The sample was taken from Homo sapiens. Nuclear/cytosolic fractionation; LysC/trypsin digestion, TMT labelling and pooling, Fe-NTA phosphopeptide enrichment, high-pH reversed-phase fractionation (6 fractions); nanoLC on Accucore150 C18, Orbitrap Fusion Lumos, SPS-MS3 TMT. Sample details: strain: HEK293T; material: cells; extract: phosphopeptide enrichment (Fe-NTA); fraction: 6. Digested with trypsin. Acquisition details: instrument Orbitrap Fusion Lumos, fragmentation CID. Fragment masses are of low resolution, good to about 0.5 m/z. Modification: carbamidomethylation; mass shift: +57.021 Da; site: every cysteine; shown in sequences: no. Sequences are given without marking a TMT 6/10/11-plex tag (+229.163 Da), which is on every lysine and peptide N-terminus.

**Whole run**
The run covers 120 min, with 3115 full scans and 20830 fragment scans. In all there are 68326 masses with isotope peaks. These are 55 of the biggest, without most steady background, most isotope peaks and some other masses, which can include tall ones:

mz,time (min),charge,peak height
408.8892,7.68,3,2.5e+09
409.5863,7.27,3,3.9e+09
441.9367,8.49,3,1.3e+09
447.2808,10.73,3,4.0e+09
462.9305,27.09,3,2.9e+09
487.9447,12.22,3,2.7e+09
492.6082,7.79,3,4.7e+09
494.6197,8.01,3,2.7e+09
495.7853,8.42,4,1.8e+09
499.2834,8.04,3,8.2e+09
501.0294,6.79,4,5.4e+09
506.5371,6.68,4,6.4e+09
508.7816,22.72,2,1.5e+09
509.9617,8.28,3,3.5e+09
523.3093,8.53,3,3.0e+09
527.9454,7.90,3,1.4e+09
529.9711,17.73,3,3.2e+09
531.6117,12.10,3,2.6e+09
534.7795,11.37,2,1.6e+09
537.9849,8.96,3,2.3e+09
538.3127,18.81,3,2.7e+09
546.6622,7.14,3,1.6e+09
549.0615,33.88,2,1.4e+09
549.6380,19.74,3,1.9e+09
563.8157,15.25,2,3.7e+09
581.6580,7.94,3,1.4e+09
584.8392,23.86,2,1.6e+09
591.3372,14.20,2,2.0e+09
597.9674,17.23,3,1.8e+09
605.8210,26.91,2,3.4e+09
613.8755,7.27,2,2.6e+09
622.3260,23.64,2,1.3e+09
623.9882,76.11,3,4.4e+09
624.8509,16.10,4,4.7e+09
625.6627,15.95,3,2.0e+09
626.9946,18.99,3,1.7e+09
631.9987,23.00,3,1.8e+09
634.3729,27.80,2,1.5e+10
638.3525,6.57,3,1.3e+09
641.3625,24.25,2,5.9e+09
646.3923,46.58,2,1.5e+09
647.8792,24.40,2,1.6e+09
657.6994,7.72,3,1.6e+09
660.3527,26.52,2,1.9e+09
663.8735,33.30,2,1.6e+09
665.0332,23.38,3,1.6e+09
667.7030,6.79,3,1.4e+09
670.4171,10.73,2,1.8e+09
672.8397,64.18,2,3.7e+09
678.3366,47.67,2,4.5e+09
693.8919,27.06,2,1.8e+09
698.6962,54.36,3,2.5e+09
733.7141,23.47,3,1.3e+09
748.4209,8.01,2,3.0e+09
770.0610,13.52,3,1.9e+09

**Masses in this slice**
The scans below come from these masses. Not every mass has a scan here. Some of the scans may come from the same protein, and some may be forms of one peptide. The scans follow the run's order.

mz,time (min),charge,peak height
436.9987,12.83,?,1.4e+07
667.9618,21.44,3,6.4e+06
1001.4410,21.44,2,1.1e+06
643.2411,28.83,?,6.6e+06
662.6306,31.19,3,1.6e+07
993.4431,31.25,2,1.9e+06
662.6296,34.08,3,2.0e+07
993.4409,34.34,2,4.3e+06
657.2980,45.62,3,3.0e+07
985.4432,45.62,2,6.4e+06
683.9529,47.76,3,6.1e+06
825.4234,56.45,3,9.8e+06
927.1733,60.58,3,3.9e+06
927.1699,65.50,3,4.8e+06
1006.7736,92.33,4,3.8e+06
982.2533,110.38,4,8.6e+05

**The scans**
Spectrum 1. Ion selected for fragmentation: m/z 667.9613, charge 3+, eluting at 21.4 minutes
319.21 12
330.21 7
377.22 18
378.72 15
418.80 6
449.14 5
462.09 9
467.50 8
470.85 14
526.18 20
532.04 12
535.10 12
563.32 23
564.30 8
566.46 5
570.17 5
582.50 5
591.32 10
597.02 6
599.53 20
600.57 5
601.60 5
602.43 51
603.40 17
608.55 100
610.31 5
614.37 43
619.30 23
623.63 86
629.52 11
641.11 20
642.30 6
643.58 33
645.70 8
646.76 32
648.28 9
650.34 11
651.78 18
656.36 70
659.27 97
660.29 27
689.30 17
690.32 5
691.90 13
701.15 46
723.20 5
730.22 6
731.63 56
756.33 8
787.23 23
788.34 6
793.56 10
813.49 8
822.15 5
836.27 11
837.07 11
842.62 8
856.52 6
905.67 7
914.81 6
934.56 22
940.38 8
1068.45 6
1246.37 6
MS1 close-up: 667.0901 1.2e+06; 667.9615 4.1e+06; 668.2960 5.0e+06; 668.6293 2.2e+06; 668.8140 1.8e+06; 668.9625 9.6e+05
Peak assignments: y3 = 319.21 | b1 = 377.22 | y8-H3PO4++ = 418.80 | y4-NH3 = 449.14 | b7++ = 470.85 | y9++ = 532.04 | b8++ = 535.10 | y5 = 563.32 | y5 isotope = 564.30 | b9-H2O++ = 599.53 | b3 = 602.43 | b3 isotope = 603.40 | b9++ = 608.55 | y11++ or y12-H3PO4++ = 623.63 | y13-H3PO4++ = 651.78 | b4 = 659.27 | b4 isotope = 660.29 | y7-H3PO4 = 689.30 | y7-H3PO4 isotope = 690.32 | y13-H2O++ = 691.90 | y13++ = 701.15 | y6 = 730.22 | y7 = 787.23 | y7 isotope = 788.34 | b13-H3PO4++ = 793.56 | y15++ = 813.49 | b14-H3PO4++ = 822.15 | y8-H3PO4 or b6-NH3 = 836.27 | b13++ = 842.62 | y8 = 934.56 | b7 = 940.38 | b8 = 1068.45 | y11 = 1246.37
Peptide call: FPQGPPSQM(+15.99)GS(+79.97)PM(+15.99)GSR
Match confidence: 0.99
Source protein: Paraspeckle component 1 (PSPC1, Q8WXF1)

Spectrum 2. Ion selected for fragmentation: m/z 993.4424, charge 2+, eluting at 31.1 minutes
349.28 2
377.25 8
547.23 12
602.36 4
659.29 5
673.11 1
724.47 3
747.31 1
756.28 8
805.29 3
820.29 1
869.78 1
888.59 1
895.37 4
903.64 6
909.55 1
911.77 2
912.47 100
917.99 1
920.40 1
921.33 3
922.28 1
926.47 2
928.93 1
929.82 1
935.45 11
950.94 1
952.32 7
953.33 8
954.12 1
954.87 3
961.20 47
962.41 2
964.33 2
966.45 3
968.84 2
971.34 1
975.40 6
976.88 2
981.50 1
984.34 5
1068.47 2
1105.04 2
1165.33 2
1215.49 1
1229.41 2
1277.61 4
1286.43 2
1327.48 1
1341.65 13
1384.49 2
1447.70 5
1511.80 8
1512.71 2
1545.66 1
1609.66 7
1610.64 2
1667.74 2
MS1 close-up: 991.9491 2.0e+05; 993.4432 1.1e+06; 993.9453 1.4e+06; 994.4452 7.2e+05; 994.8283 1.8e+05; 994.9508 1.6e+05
Relative to scan 1, this peptide measures about 15.99 Da lighter. Shared peaks include that scan's b1, b3, b4 and b8. Moved by the same mass, divided by the ion's charge: that scan's y5 to 547.23, y15++ to 805.29.
Peak assignments: b1 = 377.25 | y5 = 547.23 | b3 = 602.36 | b4 = 659.29 | y15++ = 805.29 | y8-H3PO4 = 820.29 | a7 = 912.47 | precursor-H2O++ = 984.34 | b8 = 1068.47 | y12-H3PO4 = 1229.41 | y13-H3PO4 = 1286.43 | b11-H3PO4 = 1341.65 | y15-H3PO4 = 1511.80 | y15-H3PO4 isotope = 1512.71 | y15 = 1609.66 | y15 isotope = 1610.64
Peptide call: FPQGPPSQM(+15.99)GS(+79.97)PMGSR
Match confidence: 0.98
Source protein: Paraspeckle component 1 (PSPC1, Q8WXF1)

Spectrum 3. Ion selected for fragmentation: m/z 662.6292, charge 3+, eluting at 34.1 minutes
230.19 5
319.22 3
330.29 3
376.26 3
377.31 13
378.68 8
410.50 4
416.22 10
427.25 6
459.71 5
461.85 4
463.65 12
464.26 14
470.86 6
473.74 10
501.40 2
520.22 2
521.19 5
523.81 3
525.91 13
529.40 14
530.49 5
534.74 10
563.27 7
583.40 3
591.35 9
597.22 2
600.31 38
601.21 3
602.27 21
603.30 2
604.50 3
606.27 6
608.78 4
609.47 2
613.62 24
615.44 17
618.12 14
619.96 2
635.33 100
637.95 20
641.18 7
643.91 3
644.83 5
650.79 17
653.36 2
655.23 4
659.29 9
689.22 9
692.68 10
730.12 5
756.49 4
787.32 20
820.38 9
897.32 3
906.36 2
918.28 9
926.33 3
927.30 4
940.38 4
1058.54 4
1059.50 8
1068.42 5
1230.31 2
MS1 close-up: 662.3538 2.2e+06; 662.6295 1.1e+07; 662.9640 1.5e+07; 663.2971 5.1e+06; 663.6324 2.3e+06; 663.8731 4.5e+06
Same neutral mass as scan 2, in a different charge state, but 3 min later. A modification may sit on another residue here, which would move the fragments between the two sites. Shared peaks include that scan's b1, b3, b4 and b8.
Peak assignments: y3 = 319.22 | b1 = 377.31 | b5++ = 378.68 | y8++ = 459.71 | y9++ = 523.81 | b8-H2O++ = 525.91 | b8++ = 534.74 | y5 = 563.27 | b9-H2O++ = 591.35 | b9++ = 600.31 | b3 = 602.27 | b3 isotope = 603.30 | y12-H3PO4++ or y11++ = 615.44 | y13-H3PO4++ = 643.91 | y12-H2O++ = 655.23 | b4 = 659.29 | y7-H3PO4 = 689.22 | y13++ = 692.68 | y6 = 730.12 | y7 = 787.32 | y8-H3PO4 = 820.38 | b15-H2O++ = 897.32 | b15++ = 906.36 | y8 = 918.28 | b7 = 940.38 | b8 = 1068.42 | y11 = 1230.31
Peptide call: FPQGPPSQMGS(+79.97)PM(+15.99)GSR
Match confidence: 0.98
Source protein: Paraspeckle component 1 (PSPC1, Q8WXF1)

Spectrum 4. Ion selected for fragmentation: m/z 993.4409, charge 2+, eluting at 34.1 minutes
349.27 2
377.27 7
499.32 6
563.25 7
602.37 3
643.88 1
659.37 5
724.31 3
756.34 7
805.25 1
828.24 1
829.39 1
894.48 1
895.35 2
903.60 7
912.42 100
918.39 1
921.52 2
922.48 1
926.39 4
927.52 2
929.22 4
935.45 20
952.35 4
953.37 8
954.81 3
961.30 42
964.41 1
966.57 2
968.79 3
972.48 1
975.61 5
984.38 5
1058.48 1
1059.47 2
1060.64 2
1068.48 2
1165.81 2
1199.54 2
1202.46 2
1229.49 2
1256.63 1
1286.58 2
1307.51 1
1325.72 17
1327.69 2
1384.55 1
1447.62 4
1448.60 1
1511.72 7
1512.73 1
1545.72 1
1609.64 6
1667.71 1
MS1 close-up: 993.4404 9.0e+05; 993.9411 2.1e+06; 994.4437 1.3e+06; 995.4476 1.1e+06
The same neutral mass as scan 3, in a different charge state and at about the same time. Shared peaks include scan 3's b1, b3, b4, b8 and y5.
Peak assignments: a1 = 349.27 | b1 = 377.27 | y5 = 563.25 | b3 = 602.37 | b4 = 659.37 | a7 = 912.42 | precursor-H2O++ = 984.38 | b8 = 1068.48 | y12-H3PO4 = 1229.49 | b10 = 1256.63 | y13-H3PO4 = 1286.58 | b11-H3PO4 = 1325.72 | y12 = 1327.69 | y15-H3PO4 = 1511.72 | y15-H3PO4 isotope = 1512.73 | y15 = 1609.64 | b13 = 1667.71
Peptide call: FPQGPPSQMGS(+79.97)PM(+15.99)GSR
Match confidence: 0.99
Source protein: Paraspeckle component 1 (PSPC1, Q8WXF1)

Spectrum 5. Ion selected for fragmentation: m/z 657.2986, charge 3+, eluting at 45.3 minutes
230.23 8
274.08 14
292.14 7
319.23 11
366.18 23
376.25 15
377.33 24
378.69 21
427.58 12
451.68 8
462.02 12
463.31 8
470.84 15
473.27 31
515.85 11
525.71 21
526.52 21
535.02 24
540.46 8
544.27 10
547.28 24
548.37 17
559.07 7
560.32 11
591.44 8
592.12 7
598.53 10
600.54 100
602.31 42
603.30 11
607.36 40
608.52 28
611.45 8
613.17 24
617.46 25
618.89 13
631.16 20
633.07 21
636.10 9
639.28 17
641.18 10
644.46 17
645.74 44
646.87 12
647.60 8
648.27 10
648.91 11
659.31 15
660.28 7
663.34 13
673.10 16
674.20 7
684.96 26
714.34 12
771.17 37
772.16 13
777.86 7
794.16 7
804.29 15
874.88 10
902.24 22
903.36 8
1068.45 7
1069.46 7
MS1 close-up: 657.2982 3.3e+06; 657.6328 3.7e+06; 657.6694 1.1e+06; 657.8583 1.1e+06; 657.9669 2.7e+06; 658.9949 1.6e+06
Against scan 3, this peptide measures about 15.99 Da lighter. Shared peaks include scan 3's b1, b3, b4, b8, b8++, b9++ and y3. Shifted by that mass, divided by the ion's charge: that scan's y5 to 547.28, y6 to 714.34, y7 to 771.17, y8 to 902.24, y8++ to 451.68.
Peak assignments: y5++ = 274.08 | y3 = 319.23 | b1 = 377.33 | y8++ = 451.68 | y9++ = 515.85 | b8++ = 535.02 | y5 = 547.28 | b9-H2O++ = 591.44 | b9++ = 600.54 | b3 = 602.31 | b3 isotope = 603.30 | y12-H3PO4++ or y11++ = 607.36 | b4 = 659.31 | b4 isotope = 660.28 | b11-H3PO4++ = 663.34 | y13++ = 684.96 | y6 = 714.34 | y7 = 771.17 | y7 isotope = 772.16 | b13-H3PO4++ = 777.86 | y8-H3PO4 = 804.29 | y8 = 902.24 | y8 isotope = 903.36 | b8 = 1068.45
Peptide call: FPQGPPSQMGS(+79.97)PMGSR
Match confidence: 0.99
Source protein: Paraspeckle component 1 (PSPC1, Q8WXF1)

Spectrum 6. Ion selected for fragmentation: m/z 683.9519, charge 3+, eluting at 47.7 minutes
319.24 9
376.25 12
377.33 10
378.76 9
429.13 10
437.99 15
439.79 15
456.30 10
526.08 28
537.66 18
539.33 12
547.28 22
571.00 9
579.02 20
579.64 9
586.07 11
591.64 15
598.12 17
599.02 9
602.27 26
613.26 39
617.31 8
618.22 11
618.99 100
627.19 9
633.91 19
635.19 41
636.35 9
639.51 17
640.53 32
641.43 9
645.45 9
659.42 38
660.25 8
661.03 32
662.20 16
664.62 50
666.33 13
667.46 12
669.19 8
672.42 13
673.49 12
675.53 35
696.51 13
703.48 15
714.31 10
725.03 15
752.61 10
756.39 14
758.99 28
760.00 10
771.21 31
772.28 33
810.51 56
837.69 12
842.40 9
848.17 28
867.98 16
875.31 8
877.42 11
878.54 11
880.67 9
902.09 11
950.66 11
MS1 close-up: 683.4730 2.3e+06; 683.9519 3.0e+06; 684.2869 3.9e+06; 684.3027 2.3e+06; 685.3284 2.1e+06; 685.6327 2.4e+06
Against scan 5, the neutral mass is about 79.96 Da heavier. The peaks in common include scan 5's b3, b4, y3, y5, y6 and y7. Moved by the same mass, divided by the ion's charge: that scan's b9++ to 640.53, y13++ to 725.03.
Peak assignments: y3 = 319.24 | b2-H2O = 456.30 | y5 = 547.28 | b3 = 602.27 | b9++ = 640.53 | b4 = 659.42 | b4 isotope = 660.25 | y12++ = 696.51 | b11-H3PO4++ = 703.48 | y6 = 714.31 | y13++ = 725.03 | b5 = 756.39 | y7 = 771.21
Peptide call: FPQGPPS(+79.97)QMGS(+79.97)PMGSR
Match confidence: 0.98
Source protein: Paraspeckle component 1 (PSPC1, Q8WXF1)

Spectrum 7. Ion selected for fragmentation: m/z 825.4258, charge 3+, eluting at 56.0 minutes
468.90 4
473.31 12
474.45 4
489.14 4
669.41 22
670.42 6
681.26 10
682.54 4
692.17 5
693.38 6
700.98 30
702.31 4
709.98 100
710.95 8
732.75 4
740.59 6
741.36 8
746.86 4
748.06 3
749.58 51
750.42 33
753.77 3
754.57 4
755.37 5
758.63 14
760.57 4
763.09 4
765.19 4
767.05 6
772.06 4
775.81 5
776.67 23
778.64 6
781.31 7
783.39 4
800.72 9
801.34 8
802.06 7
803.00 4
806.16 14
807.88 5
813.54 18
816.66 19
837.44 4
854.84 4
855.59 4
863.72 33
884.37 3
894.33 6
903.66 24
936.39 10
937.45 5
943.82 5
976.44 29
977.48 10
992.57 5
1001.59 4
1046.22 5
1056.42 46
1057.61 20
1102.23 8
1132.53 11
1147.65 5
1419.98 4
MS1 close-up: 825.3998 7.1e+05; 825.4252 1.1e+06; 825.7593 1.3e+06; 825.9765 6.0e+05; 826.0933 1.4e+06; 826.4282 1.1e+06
Peak assignments: a3 = 473.31 | b5 = 669.41 | b5 isotope = 670.42 | y6 = 681.26 | y15-H3PO4++ or y14++ = 700.98 | y15++ = 749.58 | y16++ or y17-H3PO4++ = 806.16 | y18++ = 903.66 | y9 = 936.39 | y9 isotope = 937.45 | b8 = 976.44 | b8 isotope = 977.48 | b21++ = 1102.23
Peptide call: SSPPAPPLPPGSGS(+79.97)PGTPQALPR
Match confidence: 0.75
Other possibilities: SSPPAPPLPPGSGSPGT(+79.97)PQALPR [0.05]; SSPPAPPLPPGS(+79.97)GSPGTPQALPR [0.05]
Source protein: SH3 domain-binding protein 1 (SH3BP1, Q9Y3L3)

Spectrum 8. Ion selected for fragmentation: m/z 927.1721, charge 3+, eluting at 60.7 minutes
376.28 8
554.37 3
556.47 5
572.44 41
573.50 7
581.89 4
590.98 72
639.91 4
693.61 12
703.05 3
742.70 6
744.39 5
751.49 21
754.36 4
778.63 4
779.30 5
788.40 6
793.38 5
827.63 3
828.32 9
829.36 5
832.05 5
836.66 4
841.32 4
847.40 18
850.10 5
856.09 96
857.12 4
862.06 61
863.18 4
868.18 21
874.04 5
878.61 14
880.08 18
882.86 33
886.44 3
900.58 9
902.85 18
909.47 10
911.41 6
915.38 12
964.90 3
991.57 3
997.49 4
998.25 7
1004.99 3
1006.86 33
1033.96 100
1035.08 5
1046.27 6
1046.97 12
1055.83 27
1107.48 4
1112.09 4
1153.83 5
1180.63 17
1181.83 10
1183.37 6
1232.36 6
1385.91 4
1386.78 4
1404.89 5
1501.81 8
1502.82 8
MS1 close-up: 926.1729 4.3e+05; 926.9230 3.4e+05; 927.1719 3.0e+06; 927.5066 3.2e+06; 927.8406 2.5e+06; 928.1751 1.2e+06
Peak assignments: y1 = 376.28 | b7++ = 556.47 | y3 = 572.44 | y3 isotope = 573.50 | b8-H3PO4++ = 590.98 | b11-H3PO4++ = 744.39 | y12++ = 751.49 | b6 = 754.36 | b11++ = 793.38 | b12-H2O++ or b12-NH3++ = 828.32 | b13-H3PO4++ = 836.66 | y6 = 911.41 | b17-H3PO4++ = 1055.83 | y8 = 1107.48 | b19-H3PO4++ = 1153.83 | b8-H3PO4 = 1180.63 | b8-H3PO4 isotope = 1181.83 | y19-H3PO4++ = 1183.37 | y19++ = 1232.36 | y11 = 1404.89 | y12 = 1501.81 | y12 isotope = 1502.82
Peptide call: SPSGPVKS(+79.97)PPLSPVGTT(+79.97)PVK
Match confidence: 0.65
Other possibilities: SPSGPVKS(+79.97)PPLSPVGT(+79.97)TPVK [0.25]
Source protein: Ashwin (C2orf49, Q9BVC5)

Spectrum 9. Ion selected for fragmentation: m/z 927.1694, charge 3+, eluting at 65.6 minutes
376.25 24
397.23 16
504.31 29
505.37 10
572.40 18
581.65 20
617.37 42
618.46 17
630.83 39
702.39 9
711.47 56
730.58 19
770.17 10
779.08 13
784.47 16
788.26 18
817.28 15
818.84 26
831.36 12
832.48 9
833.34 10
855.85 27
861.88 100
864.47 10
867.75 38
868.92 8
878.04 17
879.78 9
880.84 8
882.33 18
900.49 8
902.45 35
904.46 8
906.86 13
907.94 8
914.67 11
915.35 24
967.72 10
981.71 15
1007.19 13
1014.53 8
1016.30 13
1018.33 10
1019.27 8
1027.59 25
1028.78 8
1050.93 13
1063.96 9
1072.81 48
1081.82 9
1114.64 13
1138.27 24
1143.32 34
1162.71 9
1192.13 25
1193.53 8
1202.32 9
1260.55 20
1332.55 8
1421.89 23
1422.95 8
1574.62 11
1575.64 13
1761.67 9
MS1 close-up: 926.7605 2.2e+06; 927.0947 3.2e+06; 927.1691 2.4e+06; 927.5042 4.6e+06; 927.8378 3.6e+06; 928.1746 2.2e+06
Peak assignments: y1 = 376.25 | b1 = 397.23 | y3 = 572.40 | b8-H3PO4++ = 630.83 | y12++ = 711.47 | b11-H3PO4++ = 784.47 | y6 = 831.36 | b11++ = 833.34 | y8 = 1027.59 | y8 isotope = 1028.78 | y9 = 1114.64 | y19-H3PO4++ or y18++ = 1143.32 | y19++ = 1192.13 | b19-H2O++ = 1193.53 | b8-H3PO4 = 1260.55 | y12 = 1421.89 | y12 isotope = 1422.95
Peptide call: S(+79.97)PSGPVKS(+79.97)PPLSPVGTTPVK
Match confidence: 0.65
Other possibilities: SPS(+79.97)GPVKS(+79.97)PPLSPVGTTPVK [0.15]; S(+79.97)PS(+79.97)GPVKSPPLSPVGTTPVK [0.15]
Source protein: Ashwin (C2orf49, Q9BVC5)

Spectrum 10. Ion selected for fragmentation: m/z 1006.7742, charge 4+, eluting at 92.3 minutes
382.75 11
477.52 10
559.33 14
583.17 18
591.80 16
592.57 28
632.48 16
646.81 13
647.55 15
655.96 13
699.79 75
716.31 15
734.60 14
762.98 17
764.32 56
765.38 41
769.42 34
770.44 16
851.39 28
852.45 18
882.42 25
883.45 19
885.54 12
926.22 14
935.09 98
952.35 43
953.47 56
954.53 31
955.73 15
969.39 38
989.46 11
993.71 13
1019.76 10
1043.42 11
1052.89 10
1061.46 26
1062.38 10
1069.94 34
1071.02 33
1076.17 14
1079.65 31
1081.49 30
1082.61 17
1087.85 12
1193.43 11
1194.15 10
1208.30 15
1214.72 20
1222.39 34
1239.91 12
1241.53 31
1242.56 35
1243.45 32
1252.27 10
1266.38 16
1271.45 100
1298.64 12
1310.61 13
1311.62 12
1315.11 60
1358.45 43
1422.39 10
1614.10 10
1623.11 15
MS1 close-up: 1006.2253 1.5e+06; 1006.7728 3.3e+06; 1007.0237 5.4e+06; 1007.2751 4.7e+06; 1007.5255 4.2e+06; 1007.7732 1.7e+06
Peak assignments: y7++ = 382.75 | b3 = 559.33 | y12++ = 632.48 | b10++ = 655.96 | y7 = 764.32 | b5 = 769.42 | b5 isotope = 770.44 | y8 = 851.39 | y8 isotope = 852.45 | b6 = 882.42 | y17-H3PO4++ = 885.54 | y9 = 952.35 | b7 = 953.47 | b7 isotope = 954.53 | b19-H2O++ or y20-H2O++ = 1069.94 | b8 = 1081.49 | b8 isotope = 1082.61 | b22++ = 1241.53 | y23++ = 1242.56 | b10 = 1310.61 | b10 isotope = 1311.62
Peptide call: EVTPILAQTQSSGPQTSTTPQVLS(+79.97)PTITSPPNALPR
Match confidence: 0.35
Other possibilities: EVTPILAQTQSSGPQTSTT(+79.97)PQVLSPTITSPPNALPR [0.10]; EVTPILAQTQSS(+79.97)GPQTSTTPQVLSPTITSPPNALPR [0.10]; EVTPILAQTQSSGPQTS(+79.97)TTPQVLSPTITSPPNALPR [0.10]
Source protein: Cell division cycle protein 27 homolog (CDC27, P30260), if the peptide is right

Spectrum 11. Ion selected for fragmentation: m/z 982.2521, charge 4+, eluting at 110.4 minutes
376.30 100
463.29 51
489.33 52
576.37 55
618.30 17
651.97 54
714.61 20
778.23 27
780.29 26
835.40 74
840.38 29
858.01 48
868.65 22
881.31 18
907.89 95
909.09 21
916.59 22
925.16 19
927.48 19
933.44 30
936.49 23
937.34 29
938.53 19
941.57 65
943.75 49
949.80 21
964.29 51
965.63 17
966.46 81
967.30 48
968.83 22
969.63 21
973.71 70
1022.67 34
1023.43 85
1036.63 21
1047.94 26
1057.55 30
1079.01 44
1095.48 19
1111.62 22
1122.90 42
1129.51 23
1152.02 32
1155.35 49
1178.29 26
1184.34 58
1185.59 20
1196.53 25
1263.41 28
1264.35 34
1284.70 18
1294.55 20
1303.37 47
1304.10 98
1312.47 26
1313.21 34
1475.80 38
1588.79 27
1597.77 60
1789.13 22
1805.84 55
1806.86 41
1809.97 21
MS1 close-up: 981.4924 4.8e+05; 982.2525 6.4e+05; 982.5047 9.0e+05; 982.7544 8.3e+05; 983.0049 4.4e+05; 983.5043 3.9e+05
Peak assignments: y1 = 376.30 | y2 = 463.29 | y3 = 576.37 | y11++ = 651.97 | b12++ or a5 = 780.29 | y15++ = 858.01 | y7-H2O = 916.59 | y16++ = 941.57 | b16++ = 966.46 | b17++ = 1023.43 | y18++ = 1047.94 | b18-H3PO4++ = 1057.55 | b19++ = 1155.35 | y21++ = 1184.34 | b9 = 1196.53 | b21++ or b22-H3PO4++ = 1263.41 | y11-H2O = 1284.70 | b23-H3PO4++ or b22++ = 1312.47
Peptide call: YSLNTDSSVSYIDSAVIS(+79.97)PDTVPLGTGTSILSK
Match confidence: 0.70
Other possibilities: YSLNTDSSVSYIDS(+79.97)AVISPDTVPLGTGTSILSK [0.05]
Source protein: Cell division cycle protein 27 homolog (CDC27, P30260), if the peptide is right

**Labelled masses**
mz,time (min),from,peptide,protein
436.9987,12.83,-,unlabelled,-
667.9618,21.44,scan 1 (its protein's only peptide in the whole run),FPQGPPSQM(+15.99)GS(+79.97)PM(+15.99)GSR,PSPC1 (rests on one peptide)
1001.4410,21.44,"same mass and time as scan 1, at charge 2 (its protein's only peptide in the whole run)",FPQGPPSQM(+15.99)GS(+79.97)PM(+15.99)GSR,PSPC1 (rests on one peptide)
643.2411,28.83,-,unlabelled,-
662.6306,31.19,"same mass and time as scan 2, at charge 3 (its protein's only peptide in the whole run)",FPQGPPSQM(+15.99)GS(+79.97)PMGSR,PSPC1 (rests on one peptide)
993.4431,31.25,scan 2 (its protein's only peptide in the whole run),FPQGPPSQM(+15.99)GS(+79.97)PMGSR,PSPC1 (rests on one peptide)
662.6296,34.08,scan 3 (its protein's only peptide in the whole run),FPQGPPSQMGS(+79.97)PM(+15.99)GSR,PSPC1 (rests on one peptide)
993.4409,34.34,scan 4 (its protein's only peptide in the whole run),FPQGPPSQMGS(+79.97)PM(+15.99)GSR,PSPC1 (rests on one peptide)
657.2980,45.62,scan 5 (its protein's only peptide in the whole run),FPQGPPSQMGS(+79.97)PMGSR,PSPC1 (rests on one peptide)
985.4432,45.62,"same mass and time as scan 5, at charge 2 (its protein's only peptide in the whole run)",FPQGPPSQMGS(+79.97)PMGSR,PSPC1 (rests on one peptide)
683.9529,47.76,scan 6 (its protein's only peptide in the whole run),FPQGPPS(+79.97)QMGS(+79.97)PMGSR,PSPC1 (rests on one peptide)
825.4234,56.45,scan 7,SSPPAPPLPPGSGS(+79.97)PGTPQALPR (site uncertain),SH3BP1
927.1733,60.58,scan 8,SPSGPVKS(+79.97)PPLSPVGTT(+79.97)PVK (site uncertain),C2orf49
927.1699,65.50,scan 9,S(+79.97)PSGPVKS(+79.97)PPLSPVGTTPVK (site uncertain),C2orf49
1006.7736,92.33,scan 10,EVTPILAQTQSSGPQTSTTPQVLS(+79.97)PTITSPPNALPR (only a guess),"CDC27, if the peptide is right"
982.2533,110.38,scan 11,YSLNTDSSVSYIDSAVIS(+79.97)PDTVPLGTGTSILSK (uncertain),"CDC27, if the peptide is right"